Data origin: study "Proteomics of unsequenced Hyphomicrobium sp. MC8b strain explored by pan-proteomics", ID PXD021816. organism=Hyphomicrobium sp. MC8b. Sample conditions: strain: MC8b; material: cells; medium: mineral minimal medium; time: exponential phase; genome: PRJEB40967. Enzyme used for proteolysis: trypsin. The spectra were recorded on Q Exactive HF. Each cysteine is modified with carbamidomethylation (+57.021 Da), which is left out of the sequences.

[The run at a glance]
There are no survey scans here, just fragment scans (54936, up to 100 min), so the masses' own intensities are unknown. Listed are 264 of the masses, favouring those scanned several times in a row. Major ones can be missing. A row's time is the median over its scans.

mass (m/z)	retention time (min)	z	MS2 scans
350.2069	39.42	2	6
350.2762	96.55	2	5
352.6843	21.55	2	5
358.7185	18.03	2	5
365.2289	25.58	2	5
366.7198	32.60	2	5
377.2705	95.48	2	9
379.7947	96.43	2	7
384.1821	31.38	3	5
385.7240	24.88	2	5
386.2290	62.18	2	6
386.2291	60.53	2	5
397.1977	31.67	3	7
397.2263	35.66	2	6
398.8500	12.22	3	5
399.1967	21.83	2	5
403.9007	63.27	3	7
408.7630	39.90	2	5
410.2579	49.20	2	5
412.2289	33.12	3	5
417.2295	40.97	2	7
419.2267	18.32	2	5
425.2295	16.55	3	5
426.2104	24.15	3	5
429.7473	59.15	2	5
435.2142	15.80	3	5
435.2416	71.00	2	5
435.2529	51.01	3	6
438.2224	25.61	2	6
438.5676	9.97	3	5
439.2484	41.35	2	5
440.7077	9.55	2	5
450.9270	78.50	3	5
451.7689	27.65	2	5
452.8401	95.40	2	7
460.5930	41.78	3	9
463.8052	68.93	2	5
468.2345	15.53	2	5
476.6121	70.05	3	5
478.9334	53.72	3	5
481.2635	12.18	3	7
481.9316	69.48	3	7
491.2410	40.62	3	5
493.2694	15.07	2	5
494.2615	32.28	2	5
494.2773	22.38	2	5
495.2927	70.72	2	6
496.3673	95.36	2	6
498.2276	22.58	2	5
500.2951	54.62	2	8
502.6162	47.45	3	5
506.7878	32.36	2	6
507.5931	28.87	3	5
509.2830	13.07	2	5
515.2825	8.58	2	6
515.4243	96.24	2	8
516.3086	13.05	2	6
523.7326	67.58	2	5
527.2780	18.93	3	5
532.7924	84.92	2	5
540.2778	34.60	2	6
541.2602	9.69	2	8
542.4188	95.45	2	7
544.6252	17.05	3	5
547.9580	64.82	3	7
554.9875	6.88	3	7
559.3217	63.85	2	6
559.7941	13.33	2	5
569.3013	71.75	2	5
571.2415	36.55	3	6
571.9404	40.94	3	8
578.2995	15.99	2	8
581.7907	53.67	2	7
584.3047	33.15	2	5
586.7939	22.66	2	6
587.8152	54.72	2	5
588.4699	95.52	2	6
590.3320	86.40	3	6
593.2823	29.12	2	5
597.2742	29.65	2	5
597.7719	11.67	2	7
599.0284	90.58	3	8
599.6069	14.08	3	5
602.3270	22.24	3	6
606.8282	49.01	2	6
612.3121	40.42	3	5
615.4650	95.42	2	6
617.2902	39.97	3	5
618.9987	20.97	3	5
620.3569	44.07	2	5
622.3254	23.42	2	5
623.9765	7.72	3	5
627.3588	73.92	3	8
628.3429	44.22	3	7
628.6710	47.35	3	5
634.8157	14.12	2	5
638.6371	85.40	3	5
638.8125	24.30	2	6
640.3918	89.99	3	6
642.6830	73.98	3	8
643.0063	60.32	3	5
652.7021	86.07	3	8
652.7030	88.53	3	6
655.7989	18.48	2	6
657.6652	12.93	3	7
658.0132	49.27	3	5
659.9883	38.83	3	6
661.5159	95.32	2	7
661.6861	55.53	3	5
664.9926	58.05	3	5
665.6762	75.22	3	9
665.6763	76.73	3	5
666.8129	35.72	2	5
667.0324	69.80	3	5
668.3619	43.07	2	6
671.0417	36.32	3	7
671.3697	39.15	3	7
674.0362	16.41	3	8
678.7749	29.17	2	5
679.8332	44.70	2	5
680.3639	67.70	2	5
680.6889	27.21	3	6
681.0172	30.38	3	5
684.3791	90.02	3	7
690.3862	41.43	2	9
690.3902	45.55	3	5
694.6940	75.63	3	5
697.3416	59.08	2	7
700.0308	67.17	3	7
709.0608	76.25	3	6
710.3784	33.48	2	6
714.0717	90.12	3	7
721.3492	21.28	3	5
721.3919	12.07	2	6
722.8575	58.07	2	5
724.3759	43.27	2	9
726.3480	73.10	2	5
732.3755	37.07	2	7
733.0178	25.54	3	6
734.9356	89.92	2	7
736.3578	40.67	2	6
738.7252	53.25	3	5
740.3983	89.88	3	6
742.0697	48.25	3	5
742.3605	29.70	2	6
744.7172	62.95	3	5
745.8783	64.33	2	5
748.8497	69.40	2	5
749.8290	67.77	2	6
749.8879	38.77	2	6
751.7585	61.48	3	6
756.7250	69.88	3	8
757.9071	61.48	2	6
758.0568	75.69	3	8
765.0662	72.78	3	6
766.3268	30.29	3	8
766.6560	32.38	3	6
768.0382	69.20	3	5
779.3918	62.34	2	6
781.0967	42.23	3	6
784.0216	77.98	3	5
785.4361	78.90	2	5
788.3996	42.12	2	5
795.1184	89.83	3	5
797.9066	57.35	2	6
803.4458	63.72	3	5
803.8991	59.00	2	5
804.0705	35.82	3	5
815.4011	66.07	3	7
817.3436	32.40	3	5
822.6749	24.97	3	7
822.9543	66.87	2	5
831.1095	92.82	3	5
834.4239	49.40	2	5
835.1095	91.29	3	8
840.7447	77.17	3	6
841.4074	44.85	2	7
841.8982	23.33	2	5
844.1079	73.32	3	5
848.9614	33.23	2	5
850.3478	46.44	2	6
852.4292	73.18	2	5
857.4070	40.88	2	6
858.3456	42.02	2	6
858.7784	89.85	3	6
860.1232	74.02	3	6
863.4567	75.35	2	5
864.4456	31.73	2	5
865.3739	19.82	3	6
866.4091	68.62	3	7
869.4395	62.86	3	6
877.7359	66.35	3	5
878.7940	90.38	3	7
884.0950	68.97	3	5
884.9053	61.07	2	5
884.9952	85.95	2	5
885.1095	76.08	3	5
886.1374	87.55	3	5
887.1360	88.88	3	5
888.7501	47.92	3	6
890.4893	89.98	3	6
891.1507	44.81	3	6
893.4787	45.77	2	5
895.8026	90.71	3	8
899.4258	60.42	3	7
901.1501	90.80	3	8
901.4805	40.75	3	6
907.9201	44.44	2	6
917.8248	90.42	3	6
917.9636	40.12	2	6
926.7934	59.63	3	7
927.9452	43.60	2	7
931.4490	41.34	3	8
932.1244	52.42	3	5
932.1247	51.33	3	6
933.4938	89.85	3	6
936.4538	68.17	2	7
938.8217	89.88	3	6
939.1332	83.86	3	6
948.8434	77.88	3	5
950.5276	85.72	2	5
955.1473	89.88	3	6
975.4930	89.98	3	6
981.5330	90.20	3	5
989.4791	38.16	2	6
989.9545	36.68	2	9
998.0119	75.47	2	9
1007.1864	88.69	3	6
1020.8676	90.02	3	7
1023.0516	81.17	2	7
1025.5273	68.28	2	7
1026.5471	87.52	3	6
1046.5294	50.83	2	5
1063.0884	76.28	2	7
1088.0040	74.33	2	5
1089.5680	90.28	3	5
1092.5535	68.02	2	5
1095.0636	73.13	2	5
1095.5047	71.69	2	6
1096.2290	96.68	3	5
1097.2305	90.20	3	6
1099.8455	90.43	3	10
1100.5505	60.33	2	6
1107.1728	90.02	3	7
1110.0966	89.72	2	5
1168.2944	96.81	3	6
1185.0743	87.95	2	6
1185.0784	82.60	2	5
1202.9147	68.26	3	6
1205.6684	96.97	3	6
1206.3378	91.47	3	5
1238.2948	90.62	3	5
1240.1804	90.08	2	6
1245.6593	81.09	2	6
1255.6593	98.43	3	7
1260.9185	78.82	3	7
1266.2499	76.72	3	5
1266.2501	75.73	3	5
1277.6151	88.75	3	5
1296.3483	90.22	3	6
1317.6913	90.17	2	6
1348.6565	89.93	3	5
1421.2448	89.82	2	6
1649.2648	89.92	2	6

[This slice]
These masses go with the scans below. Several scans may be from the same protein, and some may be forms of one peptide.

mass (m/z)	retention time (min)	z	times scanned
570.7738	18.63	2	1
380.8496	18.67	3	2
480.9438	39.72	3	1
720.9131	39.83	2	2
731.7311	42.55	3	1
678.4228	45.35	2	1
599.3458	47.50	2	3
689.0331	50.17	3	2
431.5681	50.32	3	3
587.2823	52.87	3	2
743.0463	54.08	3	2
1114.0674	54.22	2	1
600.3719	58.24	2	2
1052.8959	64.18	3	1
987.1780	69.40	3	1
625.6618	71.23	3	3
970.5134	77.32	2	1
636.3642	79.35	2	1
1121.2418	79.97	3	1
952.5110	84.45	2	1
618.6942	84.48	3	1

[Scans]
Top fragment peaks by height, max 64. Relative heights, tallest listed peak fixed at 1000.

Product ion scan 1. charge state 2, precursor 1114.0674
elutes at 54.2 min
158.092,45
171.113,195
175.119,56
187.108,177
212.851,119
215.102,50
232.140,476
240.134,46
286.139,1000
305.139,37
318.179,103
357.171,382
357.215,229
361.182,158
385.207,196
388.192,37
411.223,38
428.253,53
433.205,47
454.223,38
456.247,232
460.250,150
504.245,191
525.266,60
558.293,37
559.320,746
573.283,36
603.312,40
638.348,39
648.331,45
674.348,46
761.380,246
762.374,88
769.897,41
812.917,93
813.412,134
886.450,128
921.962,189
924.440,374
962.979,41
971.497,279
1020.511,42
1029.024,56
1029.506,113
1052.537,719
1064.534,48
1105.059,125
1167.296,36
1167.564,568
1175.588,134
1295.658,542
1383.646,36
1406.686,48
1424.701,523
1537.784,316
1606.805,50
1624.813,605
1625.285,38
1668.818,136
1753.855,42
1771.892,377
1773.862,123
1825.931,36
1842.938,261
Interpreted peaks:
y1-17	158.092
b2	171.113
y1	175.119
internal-DV-28	187.108
internal-DV	215.102
y2	232.140
b3	286.139
internal-VAF	318.179
a4	357.215
b4	385.207
a5	428.253
internal-DVAF	433.205
b5	456.247
y4	460.250
y5	559.320
b6	603.312
y11^2	648.331
y6	674.348
y7	761.380
y14^2	812.917
y14^2 M+1	813.412
y15^2	886.450
y16^2	921.962
y8	924.440
y17-17^2	962.979
y17^2	971.497
y18-17^2	1020.511
y18^2	1029.024
y9	1052.537
y19^2	1064.534
precursor-18^2	1105.059
y10	1167.564
b11	1175.588
y11	1295.658
y12-18	1406.686
y12	1424.701
y13	1537.784
y14-18	1606.805
y14	1624.813
b15	1668.818
y15-18	1753.855
y15	1771.892
y16	1842.938
Plausible peptides: {"VADVAFSLEKDKYSDVIDGR": 0.99}

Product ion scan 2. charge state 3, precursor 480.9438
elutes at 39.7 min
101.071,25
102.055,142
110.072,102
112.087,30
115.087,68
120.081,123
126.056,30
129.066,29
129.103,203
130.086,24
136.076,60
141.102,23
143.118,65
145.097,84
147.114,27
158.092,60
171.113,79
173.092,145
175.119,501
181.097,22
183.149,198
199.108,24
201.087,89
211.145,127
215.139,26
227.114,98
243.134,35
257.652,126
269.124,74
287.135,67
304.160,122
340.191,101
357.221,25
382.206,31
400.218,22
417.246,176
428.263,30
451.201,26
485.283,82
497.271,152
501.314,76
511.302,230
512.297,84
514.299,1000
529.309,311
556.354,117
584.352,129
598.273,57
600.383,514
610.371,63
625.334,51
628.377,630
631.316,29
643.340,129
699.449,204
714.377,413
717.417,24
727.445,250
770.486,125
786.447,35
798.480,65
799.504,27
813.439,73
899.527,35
Interpreted peaks:
Imm-E	102.055
Imm-R-17	112.087
internal-VA-28	143.118
internal-AT-28	145.097
y1-17	158.092
internal-VA	171.113
internal-AT	173.092
y1	175.119
internal-PL-28	183.149
internal-AE	201.087
internal-PL	211.145
internal-LE-28	215.139
b2-17	227.114
internal-LE	243.134
y4^2	257.652
y2-17	287.135
y2	304.160
b3	357.221
y3-17	400.218
y3	417.246
b4	428.263
y4-17	497.271
a5	501.314
b5-18	511.302
y4	514.299
b5	529.309
a6	600.383
b6-18	610.371
y5-18	625.334
b6	628.377
y5	643.340
a7	699.449
y6	714.377
b7	727.445
a8	770.486
b8	798.480
y7	813.439
Plausible peptides: {"SRIATVVAEPLER": 0.99}
From: DNA-directed RNA polymerase subunit alpha (rpoA, N0BDG0, Hyphomicrobium denitrificans)

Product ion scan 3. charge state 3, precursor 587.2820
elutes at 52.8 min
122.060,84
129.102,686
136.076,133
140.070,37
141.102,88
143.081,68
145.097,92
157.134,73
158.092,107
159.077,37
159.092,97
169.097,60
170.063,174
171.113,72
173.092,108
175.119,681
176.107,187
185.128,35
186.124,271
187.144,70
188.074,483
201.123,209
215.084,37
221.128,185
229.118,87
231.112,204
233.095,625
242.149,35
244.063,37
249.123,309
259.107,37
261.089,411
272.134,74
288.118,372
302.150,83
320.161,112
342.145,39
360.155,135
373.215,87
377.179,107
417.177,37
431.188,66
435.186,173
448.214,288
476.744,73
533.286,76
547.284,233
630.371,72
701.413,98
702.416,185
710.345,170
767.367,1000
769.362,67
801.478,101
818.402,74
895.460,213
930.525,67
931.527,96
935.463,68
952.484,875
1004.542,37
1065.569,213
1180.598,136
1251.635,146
Interpreted peaks:
Imm-Y	136.076
internal-TA-28	145.097
y1-17	158.092
internal-AS	159.077
internal-IG	171.113
internal-TA	173.092
y1	175.119
internal-GK	186.124
internal-DI-28	201.123
internal-FT-28	221.128
internal-DI	229.118
internal-FT-18	231.112
a2	233.095
internal-FT	249.123
b2	261.089
y2-18	272.134
internal-TAD	288.118
internal-FTA-18	302.150
internal-FTA	320.161
y3-17	360.155
y3	377.179
y4-17	431.188
internal-FTAD	435.186
y4	448.214
y9^2	476.744
y10^2	533.286
y5	547.284
y6	710.345
y7	767.367
y8	895.460
y9-17	935.463
y9	952.484
y10	1065.569
y11	1180.598
y12	1251.635
Plausible peptides: {"MEFTADIGKGYVASDR": 0.99}
From: a variant or close relative of DNA-directed RNA polymerase subunit alpha (rpoA, N0BDG0, Hyphomicrobium denitrificans)

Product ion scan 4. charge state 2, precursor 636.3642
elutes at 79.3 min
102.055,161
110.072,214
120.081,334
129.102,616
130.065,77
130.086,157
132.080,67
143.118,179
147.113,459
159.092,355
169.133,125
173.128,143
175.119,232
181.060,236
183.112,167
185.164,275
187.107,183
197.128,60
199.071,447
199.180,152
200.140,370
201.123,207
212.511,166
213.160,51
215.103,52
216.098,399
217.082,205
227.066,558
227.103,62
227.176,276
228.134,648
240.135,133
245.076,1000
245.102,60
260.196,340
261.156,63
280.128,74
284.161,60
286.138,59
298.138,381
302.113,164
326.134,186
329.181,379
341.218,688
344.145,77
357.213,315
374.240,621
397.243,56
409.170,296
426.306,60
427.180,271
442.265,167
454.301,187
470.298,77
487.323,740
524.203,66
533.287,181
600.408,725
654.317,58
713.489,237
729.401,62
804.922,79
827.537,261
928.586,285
Interpreted peaks:
a1	102.055
y1-18	129.102
y1-17	130.086
y1	147.113
internal-VT-28	173.128
internal-VT-18	183.112
internal-DV-28	187.107
internal-II-28	199.180
internal-NI-28	200.140
internal-VT	201.123
internal-DV	215.103
internal-TN	216.098
a2	217.082
b2-18	227.066
internal-II	227.176
internal-NI	228.134
b2	245.076
y2	260.196
b3-18	326.134
internal-TNI	329.181
internal-NII	341.218
b3	344.145
y3-17	357.213
y3	374.240
b4-18	427.180
internal-TNII	442.265
internal-NIIL	454.301
y4-17	470.298
y4	487.323
y5	600.408
y6	713.489
y7	827.537
y8	928.586
Plausible peptides: {"EDVTNIILNIK": 0.99}
From: DNA-directed RNA polymerase subunit alpha (rpoA, N0BDG0, Hyphomicrobium denitrificans)

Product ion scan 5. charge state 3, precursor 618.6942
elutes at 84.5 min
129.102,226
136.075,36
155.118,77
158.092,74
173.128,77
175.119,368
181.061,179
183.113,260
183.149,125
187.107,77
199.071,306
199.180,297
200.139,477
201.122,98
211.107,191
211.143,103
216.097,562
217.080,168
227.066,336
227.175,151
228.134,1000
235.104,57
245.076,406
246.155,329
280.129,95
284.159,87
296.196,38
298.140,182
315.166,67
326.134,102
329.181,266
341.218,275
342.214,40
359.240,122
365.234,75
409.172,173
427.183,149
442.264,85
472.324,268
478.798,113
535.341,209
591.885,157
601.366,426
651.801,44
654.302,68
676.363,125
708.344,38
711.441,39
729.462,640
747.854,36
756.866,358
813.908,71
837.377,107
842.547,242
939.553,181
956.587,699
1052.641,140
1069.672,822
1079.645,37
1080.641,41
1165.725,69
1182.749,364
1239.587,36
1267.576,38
Relative to scan 4, this peptide measures about 582.35 Da heavier. The peaks in common include that scan's b2. Moved by the same mass: that scan's y1 to 729.462 (y6 here), y2 to 842.547 (y7 here), y3 to 956.587 (y8 here), y4 to 1069.672 (y9 here), y5 to 1182.749 (y10 here).
Interpreted peaks:
y1-17	158.092
internal-VT-28	173.128
y1	175.119
internal-VT-18	183.113
internal-II-28	199.180
internal-NI-28	200.139
internal-VT	201.122
internal-TN	216.097
a2	217.080
b2-18	227.066
internal-II	227.175
internal-NI	228.134
b2	245.076
internal-VTN	315.166
b3-18	326.134
internal-TNI	329.181
internal-NII	341.218
y3-17	342.214
y3	359.240
y6^2	365.234
b4-18	427.183
internal-TNII	442.264
y4	472.324
y8^2	478.798
y9^2	535.341
y10^2	591.885
y5	601.366
b6-18	654.302
y6	729.462
y7	842.547
y8-17	939.553
y8	956.587
y9-17	1052.641
y9	1069.672
y10-17	1165.725
y10	1182.749
Plausible peptides: {"EDVTNIILNIKEIALR": 0.99}
From: DNA-directed RNA polymerase subunit alpha (rpoA, N0BDG0, Hyphomicrobium denitrificans)

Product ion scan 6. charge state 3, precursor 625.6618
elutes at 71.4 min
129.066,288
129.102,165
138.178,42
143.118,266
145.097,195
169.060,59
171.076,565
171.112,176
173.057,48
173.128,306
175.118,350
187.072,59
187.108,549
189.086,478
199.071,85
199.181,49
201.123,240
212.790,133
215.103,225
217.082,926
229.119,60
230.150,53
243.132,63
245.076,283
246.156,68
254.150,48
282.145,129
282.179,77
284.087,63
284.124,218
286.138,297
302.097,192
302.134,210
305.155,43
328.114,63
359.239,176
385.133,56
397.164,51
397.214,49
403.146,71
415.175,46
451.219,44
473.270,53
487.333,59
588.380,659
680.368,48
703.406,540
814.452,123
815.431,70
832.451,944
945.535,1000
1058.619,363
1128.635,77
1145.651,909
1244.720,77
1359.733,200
Interpreted peaks:
y1	175.118
a2	189.086
b2-18	199.071
b2	217.082
y2	246.156
internal-DEG-18	284.087
internal-GID	286.138
internal-DEG	302.097
b3-18	328.114
y3	359.239
b4-18	385.133
b4	403.146
y4	487.333
y12^2	680.368
y11	1244.720
y12	1359.733
Plausible peptides: {"TDEGIDISLLEDSKLAR": 0.98}

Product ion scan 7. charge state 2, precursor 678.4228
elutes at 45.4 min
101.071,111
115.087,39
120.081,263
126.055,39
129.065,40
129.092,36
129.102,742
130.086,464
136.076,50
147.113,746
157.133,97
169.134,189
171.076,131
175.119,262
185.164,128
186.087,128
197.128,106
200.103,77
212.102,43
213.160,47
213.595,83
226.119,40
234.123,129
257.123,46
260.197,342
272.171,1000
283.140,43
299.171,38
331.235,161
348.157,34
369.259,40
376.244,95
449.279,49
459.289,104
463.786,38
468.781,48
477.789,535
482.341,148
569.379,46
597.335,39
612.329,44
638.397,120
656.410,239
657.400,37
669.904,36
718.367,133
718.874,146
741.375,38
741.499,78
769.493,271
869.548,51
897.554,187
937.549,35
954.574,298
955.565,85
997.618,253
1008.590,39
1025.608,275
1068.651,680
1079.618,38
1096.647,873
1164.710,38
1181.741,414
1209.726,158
Interpreted peaks:
Imm-Q	101.071
internal-GA	129.065
y1-18	129.102
y1-17	130.086
y1	147.113
internal-VL-28	185.164
internal-QG	186.087
internal-GAA	200.103
internal-VL	213.160
internal-QGA	257.123
y2	260.197
internal-LQG	299.171
y3	331.235
b3	369.259
b7-18^2	376.244
b8^2	449.279
y5	459.289
b9-18^2	468.781
b9^2	477.789
b4	482.341
b5	569.379
b6-18	638.397
b6	656.410
precursor-17^2	669.904
a7	741.499
b7	769.493
b8	897.554
b9-17	937.549
b9	954.574
a10	997.618
b10-17	1008.590
b10	1025.608
a11	1068.651
b11-17	1079.618
b11	1096.647
a12	1181.741
b12	1209.726
Plausible peptides: {"RVLLSSLQGAAIK": 0.99}
From: DNA-directed RNA polymerase subunit alpha (rpoA, N0BDG0, Hyphomicrobium denitrificans)

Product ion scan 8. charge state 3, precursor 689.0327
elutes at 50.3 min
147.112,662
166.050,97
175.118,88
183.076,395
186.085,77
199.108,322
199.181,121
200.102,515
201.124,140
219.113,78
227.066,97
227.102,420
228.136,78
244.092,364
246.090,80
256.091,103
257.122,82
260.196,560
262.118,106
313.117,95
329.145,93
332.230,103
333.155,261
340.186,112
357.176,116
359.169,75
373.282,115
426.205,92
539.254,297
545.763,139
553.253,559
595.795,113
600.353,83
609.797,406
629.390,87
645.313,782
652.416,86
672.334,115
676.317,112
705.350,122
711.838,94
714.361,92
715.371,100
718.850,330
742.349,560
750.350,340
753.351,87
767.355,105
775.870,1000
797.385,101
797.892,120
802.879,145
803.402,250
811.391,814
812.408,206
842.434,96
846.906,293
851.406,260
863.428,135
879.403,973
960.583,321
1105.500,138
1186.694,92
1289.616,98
Interpreted peaks:
y1	147.112
b2-17	183.076
internal-NA	186.085
internal-PE-28	199.108
b2	200.102
internal-AF	219.113
internal-PE	227.102
internal-NAA	257.122
y2	260.196
internal-FN	262.118
b3	329.145
internal-AFN	333.155
internal-PEL	340.186
y3	373.282
b9^2	553.253
b10^2	609.797
y6	629.390
b11^2	645.313
internal-PELAFN	672.334
b12^2	718.850
b6	742.349
b13-17^2	767.355
b13^2	775.870
b14-17^2	802.879
b14^2	811.391
b15^2	846.906
a7	851.406
b7	879.403
y9	960.583
b9	1105.500
b11	1289.616
Plausible peptides: {"AQEEQRHPELAFNAALLK": 0.99}
From: DNA-directed RNA polymerase subunit alpha (rpoA, N0BDG0, Hyphomicrobium denitrificans)

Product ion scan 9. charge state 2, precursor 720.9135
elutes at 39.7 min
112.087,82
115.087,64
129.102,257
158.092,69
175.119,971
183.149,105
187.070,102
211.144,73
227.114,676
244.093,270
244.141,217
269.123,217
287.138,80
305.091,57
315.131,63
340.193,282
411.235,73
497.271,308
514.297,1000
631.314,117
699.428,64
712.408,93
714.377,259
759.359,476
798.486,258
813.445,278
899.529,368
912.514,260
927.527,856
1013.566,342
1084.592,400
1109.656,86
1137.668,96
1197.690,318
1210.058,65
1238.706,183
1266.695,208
Same neutral mass as scan 2, in a different charge state and at about the same time. The peaks in common include that scan's b8, y1, y4, y6 and y7.
Interpreted peaks:
Imm-R-17	112.087
y1-17	158.092
y1	175.119
internal-PL-28	183.149
internal-PL	211.144
b2-17	227.114
b2	244.141
y2-17	287.138
b3-17	340.193
b4-17	411.235
y4-17	497.271
y4	514.297
precursor-17^2	712.408
y6	714.377
b8	798.486
y7	813.445
a9	899.529
y8	912.514
b9	927.527
y9	1013.566
y10	1084.592
b11	1137.668
y11	1197.690
a12	1238.706
b12	1266.695
Plausible peptides: {"SRIATVVAEPLER": 0.99}
From: DNA-directed RNA polymerase subunit alpha (rpoA, N0BDG0, Hyphomicrobium denitrificans)

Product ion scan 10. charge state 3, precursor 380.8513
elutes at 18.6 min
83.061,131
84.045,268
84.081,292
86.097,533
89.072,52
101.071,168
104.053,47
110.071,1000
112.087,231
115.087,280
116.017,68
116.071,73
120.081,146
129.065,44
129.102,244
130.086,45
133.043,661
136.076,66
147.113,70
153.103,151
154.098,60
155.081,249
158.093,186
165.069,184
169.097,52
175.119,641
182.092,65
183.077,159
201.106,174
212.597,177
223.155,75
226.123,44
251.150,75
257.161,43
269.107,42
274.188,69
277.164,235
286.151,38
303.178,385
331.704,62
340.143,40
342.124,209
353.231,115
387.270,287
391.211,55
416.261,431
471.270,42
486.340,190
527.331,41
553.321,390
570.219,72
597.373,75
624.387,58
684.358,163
Interpreted peaks:
Imm-Q-17	84.045
Imm-L/I	86.097
a1	101.071
Imm-M	104.053
Imm-H	110.071
Imm-R-17	112.087
internal-GA	129.065
Imm-C(cam)	133.043
y1-17	158.093
y1	175.119
b2-18	182.092
b2-17	183.077
internal-HL-28	223.155
internal-HL	251.150
internal-MH	269.107
y5^2	277.164
y3-17	286.151
y3	303.178
b3-18	342.124
y7^2	391.211
y4	416.261
y5	553.321
b5-18	570.219
y6	684.358
Plausible peptides: {"QACPMHLGAR": 0.99}
From: Glutathione S-transferase (HYPDE_33388, N0BDZ6, Hyphomicrobium denitrificans)

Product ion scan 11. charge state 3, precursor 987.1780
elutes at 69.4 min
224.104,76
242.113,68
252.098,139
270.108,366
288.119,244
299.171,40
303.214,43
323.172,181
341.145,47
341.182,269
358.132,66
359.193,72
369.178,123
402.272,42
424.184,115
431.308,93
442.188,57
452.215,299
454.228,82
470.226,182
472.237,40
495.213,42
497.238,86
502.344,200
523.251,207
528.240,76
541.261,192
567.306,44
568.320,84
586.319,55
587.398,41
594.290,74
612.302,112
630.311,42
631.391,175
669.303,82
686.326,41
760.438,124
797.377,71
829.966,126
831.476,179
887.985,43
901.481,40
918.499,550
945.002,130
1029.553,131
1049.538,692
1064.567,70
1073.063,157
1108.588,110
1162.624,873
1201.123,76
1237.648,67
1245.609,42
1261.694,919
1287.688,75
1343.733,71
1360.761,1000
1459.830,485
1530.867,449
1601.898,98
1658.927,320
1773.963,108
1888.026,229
Interpreted peaks: -
Plausible peptides: unknown

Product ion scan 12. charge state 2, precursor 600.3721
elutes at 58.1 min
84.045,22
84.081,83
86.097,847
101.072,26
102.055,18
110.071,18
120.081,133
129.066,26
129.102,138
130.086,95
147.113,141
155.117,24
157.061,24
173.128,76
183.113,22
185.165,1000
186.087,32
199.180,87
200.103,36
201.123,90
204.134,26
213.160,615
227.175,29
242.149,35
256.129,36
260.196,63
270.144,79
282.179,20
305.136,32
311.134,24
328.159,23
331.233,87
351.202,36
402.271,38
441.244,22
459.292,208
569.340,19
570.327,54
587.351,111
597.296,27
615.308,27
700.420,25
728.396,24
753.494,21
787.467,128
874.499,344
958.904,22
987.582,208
Compared with scan 7, this peptide measures about 156.10 Da lighter. Recurring here: that scan's y1, y2, y3 and y5. Moved by the same mass: scan 7's b3 to 213.160 (b2 here).
Interpreted peaks:
Imm-Q-17	84.045
Imm-K-17	84.081
Imm-L/I	86.097
Imm-Q	101.072
internal-GA	129.066
y1-18	129.102
y1-17	130.086
y1	147.113
internal-LS-28	173.128
internal-LS-18	183.113
a2	185.165
internal-QG	186.087
internal-LL-28	199.180
internal-GAA	200.103
internal-LS	201.123
b2	213.160
internal-LL	227.175
internal-LQ	242.149
y2	260.196
internal-QGAA	328.159
y3	331.233
y4	402.271
y5	459.292
y6-17	570.327
y6	587.351
y8	787.467
y9	874.499
y10	987.582
Plausible peptides: {"VLLSSLQGAAIK": 0.99}
From: DNA-directed RNA polymerase subunit alpha (rpoA, N0BDG0, Hyphomicrobium denitrificans)

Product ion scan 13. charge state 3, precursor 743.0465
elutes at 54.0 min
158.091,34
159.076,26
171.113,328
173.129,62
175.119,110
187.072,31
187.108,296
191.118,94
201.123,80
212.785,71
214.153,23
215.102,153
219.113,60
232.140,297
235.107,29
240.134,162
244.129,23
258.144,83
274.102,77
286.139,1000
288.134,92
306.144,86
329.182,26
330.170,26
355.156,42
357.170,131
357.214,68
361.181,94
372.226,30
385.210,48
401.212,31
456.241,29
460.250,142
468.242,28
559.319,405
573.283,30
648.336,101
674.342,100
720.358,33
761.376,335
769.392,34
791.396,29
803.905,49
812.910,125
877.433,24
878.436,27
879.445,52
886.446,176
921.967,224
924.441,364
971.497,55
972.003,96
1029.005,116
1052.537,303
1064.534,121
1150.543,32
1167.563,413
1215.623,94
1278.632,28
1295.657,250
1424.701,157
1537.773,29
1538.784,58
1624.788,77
The same neutral mass as scan 1, in a different charge state and at about the same time. Recurring here: that scan's y12, y13, y14^2, y15^2, y16^2, y17^2, y18^2 and y19^2.
Interpreted peaks:
y1-17	158.091
internal-AD-28	159.076
b2	171.113
internal-SL-28	173.129
y1	175.119
internal-AD	187.072
internal-DV-28	187.108
internal-AF-28	191.118
internal-SL	201.123
internal-DV	215.102
internal-AF	219.113
y2	232.140
internal-FS	235.107
internal-KD	244.129
a3	258.144
b3	286.139
internal-AFS-18	288.134
internal-AFS	306.144
a4	357.214
internal-KDK	372.226
b4	385.210
b5	456.241
y4	460.250
y5	559.319
y11^2	648.336
y6	674.342
y7	761.376
y13^2	769.392
y14-18^2	803.905
y14^2	812.910
y15-18^2	877.433
y15^2	886.446
y16^2	921.967
y8	924.441
y17^2	971.497
y17^2 M+1	972.003
y18^2	1029.005
y9	1052.537
y19^2	1064.534
y10-17	1150.543
y10	1167.563
y11-17	1278.632
y11	1295.657
y12	1424.701
y13	1537.773
Plausible peptides: {"VADVAFSLEKDKYSDVIDGR": 0.99}

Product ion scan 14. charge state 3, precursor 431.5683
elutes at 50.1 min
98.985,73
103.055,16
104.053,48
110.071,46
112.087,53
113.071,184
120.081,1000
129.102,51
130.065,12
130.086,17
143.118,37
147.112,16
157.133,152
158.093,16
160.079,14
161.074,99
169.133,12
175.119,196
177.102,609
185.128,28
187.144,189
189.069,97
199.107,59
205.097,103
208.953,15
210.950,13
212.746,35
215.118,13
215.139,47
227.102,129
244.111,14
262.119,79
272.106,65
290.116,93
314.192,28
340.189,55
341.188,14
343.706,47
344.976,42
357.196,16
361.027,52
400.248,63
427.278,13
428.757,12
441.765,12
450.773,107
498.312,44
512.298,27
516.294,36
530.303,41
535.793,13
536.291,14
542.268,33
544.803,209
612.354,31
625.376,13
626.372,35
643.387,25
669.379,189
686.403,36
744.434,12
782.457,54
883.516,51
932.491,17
Interpreted peaks:
Imm-M	104.053
Imm-R-17	112.087
Imm-F	120.081
internal-AL-28	157.133
y1-17	158.093
internal-GM-28	161.074
y1	175.119
a2	177.102
internal-AL	185.128
internal-TL-28	187.144
internal-GM	189.069
b2	205.097
internal-TL	215.139
b3-18	244.111
b3	262.119
internal-GMT-18	272.106
internal-GMT	290.116
y2-17	314.192
y6^2	343.706
y7^2	400.248
y3-17	427.278
y8-18^2	441.765
y8^2	450.773
y4-17	498.312
y9^2	516.294
y10-18^2	535.793
y10-17^2	536.291
y10^2	544.803
y5-17	612.354
y6-17	669.379
y6	686.403
y7-17	782.457
y8-17	883.516
Plausible peptides: {"GFGMTLGNALRR": 0.99}
From: DNA-directed RNA polymerase subunit alpha (rpoA, N0BDG0, Hyphomicrobium denitrificans)

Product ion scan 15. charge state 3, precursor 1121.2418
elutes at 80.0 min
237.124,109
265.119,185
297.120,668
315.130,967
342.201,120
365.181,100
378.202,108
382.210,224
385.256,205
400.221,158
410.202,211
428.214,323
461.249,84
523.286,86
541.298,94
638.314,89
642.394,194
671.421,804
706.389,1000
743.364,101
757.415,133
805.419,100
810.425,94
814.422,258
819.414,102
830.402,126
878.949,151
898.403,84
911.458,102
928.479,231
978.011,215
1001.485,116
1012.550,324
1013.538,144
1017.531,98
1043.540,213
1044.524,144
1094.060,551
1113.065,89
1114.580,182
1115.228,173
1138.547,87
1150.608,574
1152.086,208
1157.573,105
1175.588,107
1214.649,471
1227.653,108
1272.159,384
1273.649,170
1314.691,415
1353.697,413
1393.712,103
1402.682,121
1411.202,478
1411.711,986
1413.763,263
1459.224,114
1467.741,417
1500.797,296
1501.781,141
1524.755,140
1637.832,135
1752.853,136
Interpreted peaks:
b3-18	297.120
b3	315.130
internal-ILD	342.201
a4	400.221
b4-18	410.202
b4	428.214
b5-18	523.286
b5	541.298
b6-18	638.314
y7	671.421
y14^2	706.389
y16-18^2	805.419
y16^2	814.422
y17^2	878.949
y18^2	928.479
y19^2	978.011
y10	1012.550
y20^2	1043.540
y21^2	1094.060
precursor-18^3	1115.228
y22^2	1150.608
b10-18	1157.573
b10	1175.588
y23^2	1214.649
y24^2	1272.159
y25^2	1353.697
y26-17^2	1402.682
y26^2	1411.202
y26^2 M+1	1411.711
y27-17^2	1459.224
y27^2	1467.741
Plausible peptides: {"EGQILDYDKLTMVVETDGSVRPEDAVALAAR": 0.99}
From: DNA-directed RNA polymerase subunit alpha (rpoA, N0BDG0, Hyphomicrobium denitrificans)

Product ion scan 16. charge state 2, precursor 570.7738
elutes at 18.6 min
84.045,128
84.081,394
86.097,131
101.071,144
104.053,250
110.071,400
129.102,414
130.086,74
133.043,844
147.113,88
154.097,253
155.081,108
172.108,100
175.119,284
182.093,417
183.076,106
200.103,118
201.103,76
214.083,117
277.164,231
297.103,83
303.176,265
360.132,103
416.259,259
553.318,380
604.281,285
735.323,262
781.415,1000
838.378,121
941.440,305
Same neutral mass as scan 10, at another charge and at about the same time. The peaks in common include that scan's y1, y3, y4, y5 and y5^2.
Interpreted peaks:
Imm-Q-17	84.045
Imm-L/I	86.097
a1	101.071
Imm-M	104.053
Imm-H	110.071
Imm-C(cam)	133.043
a2	172.108
y1	175.119
b2-18	182.093
b2-17	183.076
b2	200.103
y5^2	277.164
y3	303.176
b3	360.132
y4	416.259
y5	553.318
y7	781.415
b7	838.378
y8	941.440
Plausible peptides: {"QACPMHLGAR": 0.99}
From: Glutathione S-transferase (HYPDE_33388, N0BDZ6, Hyphomicrobium denitrificans)

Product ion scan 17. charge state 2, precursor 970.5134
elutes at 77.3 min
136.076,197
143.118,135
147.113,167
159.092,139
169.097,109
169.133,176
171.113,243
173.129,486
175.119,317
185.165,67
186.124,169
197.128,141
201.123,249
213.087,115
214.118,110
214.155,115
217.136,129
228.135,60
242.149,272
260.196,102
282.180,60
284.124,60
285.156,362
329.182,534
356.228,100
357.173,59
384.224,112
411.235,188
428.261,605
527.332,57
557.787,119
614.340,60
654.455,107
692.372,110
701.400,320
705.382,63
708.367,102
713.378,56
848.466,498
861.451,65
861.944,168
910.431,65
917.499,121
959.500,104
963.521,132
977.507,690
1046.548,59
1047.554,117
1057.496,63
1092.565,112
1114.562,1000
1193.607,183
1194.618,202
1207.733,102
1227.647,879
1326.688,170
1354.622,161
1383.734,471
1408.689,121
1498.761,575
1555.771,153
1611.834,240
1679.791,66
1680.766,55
Interpreted peaks:
internal-VP-28	169.133
a2	173.129
y1	175.119
internal-VP	197.128
b2	201.123
internal-QI-28	214.155
internal-VQ	228.135
internal-QI	242.149
b3	329.182
y4-17	411.235
y4	428.261
y5	527.332
y10^2	557.787
y13^2	692.372
y7	701.400
b7	713.378
y8	848.466
y16-18^2	861.451
y16-17^2	861.944
y9-18	959.500
b9	963.521
y9	977.507
b10	1092.565
y10	1114.562
y11	1227.647
y13	1383.734
y14	1498.761
y15	1611.834
Plausible peptides: {"TVQIDGVLHEFSSVPGVR": 0.99}
From: DNA-directed RNA polymerase subunit alpha (rpoA, N0BDG0, Hyphomicrobium denitrificans)

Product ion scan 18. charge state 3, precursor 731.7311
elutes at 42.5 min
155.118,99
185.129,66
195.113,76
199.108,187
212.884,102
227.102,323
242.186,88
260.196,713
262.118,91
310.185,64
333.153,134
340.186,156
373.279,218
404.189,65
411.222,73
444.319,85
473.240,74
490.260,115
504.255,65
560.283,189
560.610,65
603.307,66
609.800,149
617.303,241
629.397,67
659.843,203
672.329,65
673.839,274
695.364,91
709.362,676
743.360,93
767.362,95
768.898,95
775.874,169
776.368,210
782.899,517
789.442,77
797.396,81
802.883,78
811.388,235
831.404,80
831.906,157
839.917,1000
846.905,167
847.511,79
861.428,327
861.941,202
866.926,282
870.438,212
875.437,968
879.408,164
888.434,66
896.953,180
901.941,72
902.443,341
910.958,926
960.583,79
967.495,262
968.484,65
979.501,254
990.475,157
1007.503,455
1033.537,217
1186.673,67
Relative to scan 8, this peptide measures about 128.10 Da heavier. The peaks in common include that scan's y2, y3, y6 and y9. Moved by the same mass, divided by the ion's charge: scan 8's b6 to 870.438 (b7 here), b7 to 1007.503 (b8 here), b9^2 to 617.303 (b10^2 here), b10^2 to 673.839 (b11^2 here), b11^2 to 709.362 (b12^2 here).
Interpreted peaks:
internal-LA	185.129
internal-PE-28	199.108
internal-PE	227.102
y2-18	242.186
y2	260.196
internal-FN	262.118
b3-18	310.185
internal-AFN	333.153
internal-PEL	340.186
y3	373.279
internal-PELA	411.222
y4	444.319
b8^2	504.255
b10^2	617.303
y6	629.397
b11^2	673.839
b12^2	709.362
b13^2	782.899
b14-17^2	831.404
b14-17^2 M+1	831.906
b14^2	839.917
y8	847.511
b15-17^2	866.926
b7	870.438
b15^2	875.437
b16-18^2	901.941
b16-17^2	902.443
b16^2	910.958
y9	960.583
b17^2	967.495
a8	979.501
b8-17	990.475
b8	1007.503
y11	1186.673
Plausible peptides: {"KAQEEQRHPELAFNAALLK": 0.99}
From: DNA-directed RNA polymerase subunit alpha (rpoA, N0BDG0, Hyphomicrobium denitrificans)

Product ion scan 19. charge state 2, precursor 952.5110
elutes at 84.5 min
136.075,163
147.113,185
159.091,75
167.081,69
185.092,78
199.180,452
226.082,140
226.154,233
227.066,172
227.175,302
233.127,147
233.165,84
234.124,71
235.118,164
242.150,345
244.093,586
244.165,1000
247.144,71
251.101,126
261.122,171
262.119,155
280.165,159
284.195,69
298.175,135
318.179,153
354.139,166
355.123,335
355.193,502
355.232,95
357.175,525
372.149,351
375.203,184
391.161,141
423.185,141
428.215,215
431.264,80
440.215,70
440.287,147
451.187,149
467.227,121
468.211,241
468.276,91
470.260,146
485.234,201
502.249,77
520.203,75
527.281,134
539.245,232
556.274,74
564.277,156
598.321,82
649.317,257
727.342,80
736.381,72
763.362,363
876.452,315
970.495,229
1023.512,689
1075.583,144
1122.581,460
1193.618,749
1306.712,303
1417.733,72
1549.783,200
Interpreted peaks:
y1	147.113
a2	199.180
y2-18	226.154
b2	227.175
internal-NF-28	234.124
internal-LQ	242.150
internal-QD	244.093
y2	244.165
internal-VF	247.144
internal-NF	262.119
internal-LAV	284.195
internal-AVF	318.179
y3-18	355.193
b3	355.232
internal-LQD	357.175
internal-QDQ	372.149
internal-FIN	375.203
internal-NFE	391.161
internal-DQLA	428.215
internal-LAVF	431.264
b4	470.260
internal-LQDQ	485.234
y4	502.249
internal-NFEE	520.203
b5	598.321
y5	649.317
y6	763.362
y7	876.452
y8	1023.512
y9	1122.581
y10	1193.618
y11	1306.712
y12-17	1417.733
y13	1549.783
Plausible peptides: {"ILQDQLAVFINFEEPK": 0.99}
From: DNA-directed RNA polymerase subunit alpha (rpoA, N0BDG0, Hyphomicrobium denitrificans)

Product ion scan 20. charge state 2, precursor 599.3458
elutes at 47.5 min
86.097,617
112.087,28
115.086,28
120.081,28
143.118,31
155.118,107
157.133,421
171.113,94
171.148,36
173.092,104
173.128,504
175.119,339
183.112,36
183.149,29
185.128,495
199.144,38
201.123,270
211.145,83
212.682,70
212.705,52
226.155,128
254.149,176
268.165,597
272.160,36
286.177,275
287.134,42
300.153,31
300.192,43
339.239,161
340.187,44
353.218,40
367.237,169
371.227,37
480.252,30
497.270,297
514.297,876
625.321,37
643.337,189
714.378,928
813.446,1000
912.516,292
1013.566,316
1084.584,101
Compared with scan 2, this peptide measures about 243.13 Da lighter. Recurring here: that scan's y1, y4, y5, y6 and y7. Moved by the same mass: scan 2's b4 to 185.128 (b2 here), b5 to 286.177 (b3 here).
Interpreted peaks:
Imm-L/I	86.097
Imm-R-17	112.087
internal-VA-28	143.118
a2	157.133
internal-VA	171.113
internal-VV-28	171.148
internal-AT	173.092
internal-TV-28	173.128
y1	175.119
internal-TV-18	183.112
internal-PL-28	183.149
b2	185.128
internal-VV	199.144
internal-TV	201.123
internal-PL	211.145
internal-ATV-18	254.149
b3-18	268.165
internal-ATV	272.160
b3	286.177
y2-17	287.134
internal-VAE	300.153
internal-TVV	300.192
internal-EPL	340.187
b4-18	367.237
internal-ATVV	371.227
y4-17	497.270
y4	514.297
y5	643.337
y6	714.378
y7	813.446
y8	912.516
y9	1013.566
Plausible peptides: {"IATVVAEPLER": 0.99}
From: DNA-directed RNA polymerase subunit alpha (rpoA, N0BDG0, Hyphomicrobium denitrificans)

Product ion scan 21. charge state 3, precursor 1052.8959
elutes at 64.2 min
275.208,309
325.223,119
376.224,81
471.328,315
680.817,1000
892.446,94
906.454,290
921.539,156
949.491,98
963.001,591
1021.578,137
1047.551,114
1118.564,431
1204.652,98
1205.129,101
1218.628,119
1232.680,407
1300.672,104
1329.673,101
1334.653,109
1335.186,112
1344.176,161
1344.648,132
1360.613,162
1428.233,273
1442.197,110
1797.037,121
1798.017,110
Interpreted peaks:
y2	275.208
internal-PVK	325.223
y4	471.328
b12^2	680.817
b17^2	906.454
y8	921.539
b18^2	963.001
b21^2	1118.564
y22^2	1204.652
b23^2	1218.628
y11	1232.680
b25-18^2	1334.653
b25-17^2	1335.186
b12	1360.613
y17	1797.037
Plausible peptides: {"GYVASDRNRPEDAPIGLIPVDSLYSPVKK": 0.90}
From: DNA-directed RNA polymerase subunit alpha (rpoA, N0BDG0, Hyphomicrobium denitrificans)

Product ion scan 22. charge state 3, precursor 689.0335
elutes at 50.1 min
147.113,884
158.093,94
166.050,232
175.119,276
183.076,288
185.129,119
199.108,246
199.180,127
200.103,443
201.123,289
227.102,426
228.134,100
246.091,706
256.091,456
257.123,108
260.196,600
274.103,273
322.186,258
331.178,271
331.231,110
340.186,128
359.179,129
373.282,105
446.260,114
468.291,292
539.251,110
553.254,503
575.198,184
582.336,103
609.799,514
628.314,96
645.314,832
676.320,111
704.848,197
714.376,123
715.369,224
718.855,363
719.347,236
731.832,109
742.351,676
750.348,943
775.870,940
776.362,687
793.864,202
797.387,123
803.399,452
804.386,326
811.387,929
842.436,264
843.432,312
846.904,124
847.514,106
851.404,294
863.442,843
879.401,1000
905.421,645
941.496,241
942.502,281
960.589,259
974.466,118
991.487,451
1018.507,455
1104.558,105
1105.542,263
Same precursor as scan 8 and at about the same time. Shared peaks include scan 8's b12^2, b13^2, b14^2, b15^2, y1, y2, y3 and y9.
Interpreted peaks:
y1	147.113
b2-17	183.076
b2	200.103
internal-NAA	257.123
y2	260.196
internal-PEL	340.186
y3	373.282
b9^2	553.254
b10^2	609.799
b11^2	645.314
b12^2	718.855
b6	742.351
b13^2	775.870
b14^2	811.387
b15^2	846.904
y8	847.514
b7	879.401
y9	960.589
Plausible peptides: {"AQEEQRHPELAFNAALLK": 0.99}
From: DNA-directed RNA polymerase subunit alpha (rpoA, N0BDG0, Hyphomicrobium denitrificans)
Likely co-fragmented peptide: GGMILTNDEDIAK, 2+, precursor 688.84. Ions: b3 246.091, y4 446.260, y8 905.421, y9 1018.507

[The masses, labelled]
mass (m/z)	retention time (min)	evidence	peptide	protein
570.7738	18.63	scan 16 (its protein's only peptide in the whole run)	QACPMHLGAR	Glutathione S-transferase (N0BDZ6) (rests on one peptide)
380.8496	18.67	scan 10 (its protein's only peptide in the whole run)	QACPMHLGAR	Glutathione S-transferase (N0BDZ6) (rests on one peptide)
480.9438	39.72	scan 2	SRIATVVAEPLER	rpoA
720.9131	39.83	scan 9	SRIATVVAEPLER	rpoA
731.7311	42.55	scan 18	KAQEEQRHPELAFNAALLK	rpoA
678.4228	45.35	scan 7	RVLLSSLQGAAIK	rpoA
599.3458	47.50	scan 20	IATVVAEPLER	rpoA
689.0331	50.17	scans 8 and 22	AQEEQRHPELAFNAALLK	rpoA
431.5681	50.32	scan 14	GFGMTLGNALRR	rpoA
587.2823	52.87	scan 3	MEFTADIGKGYVASDR	a variant or close relative of rpoA
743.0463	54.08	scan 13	VADVAFSLEKDKYSDVIDGR	-
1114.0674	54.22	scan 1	VADVAFSLEKDKYSDVIDGR	-
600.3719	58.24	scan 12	VLLSSLQGAAIK	rpoA
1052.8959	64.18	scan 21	GYVASDRNRPEDAPIGLIPVDSLYSPVKK	rpoA
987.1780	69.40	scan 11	no label	-
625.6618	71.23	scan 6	TDEGIDISLLEDSKLAR	-
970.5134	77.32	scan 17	TVQIDGVLHEFSSVPGVR	rpoA
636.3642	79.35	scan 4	EDVTNIILNIK	rpoA
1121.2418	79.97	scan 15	EGQILDYDKLTMVVETDGSVRPEDAVALAAR	rpoA
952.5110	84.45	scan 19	ILQDQLAVFINFEEPK	rpoA
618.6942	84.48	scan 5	EDVTNIILNIKEIALR	rpoA

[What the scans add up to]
- Scans 2, 3, 4, 5, 7, 8, 9, 12, 14, 15, 17, 18, 19, 20, 21 and 22: 14 peptides of DNA-directed RNA polymerase subunit alpha (rpoA, N0BDG0, Hyphomicrobium denitrificans) or of its close relatives.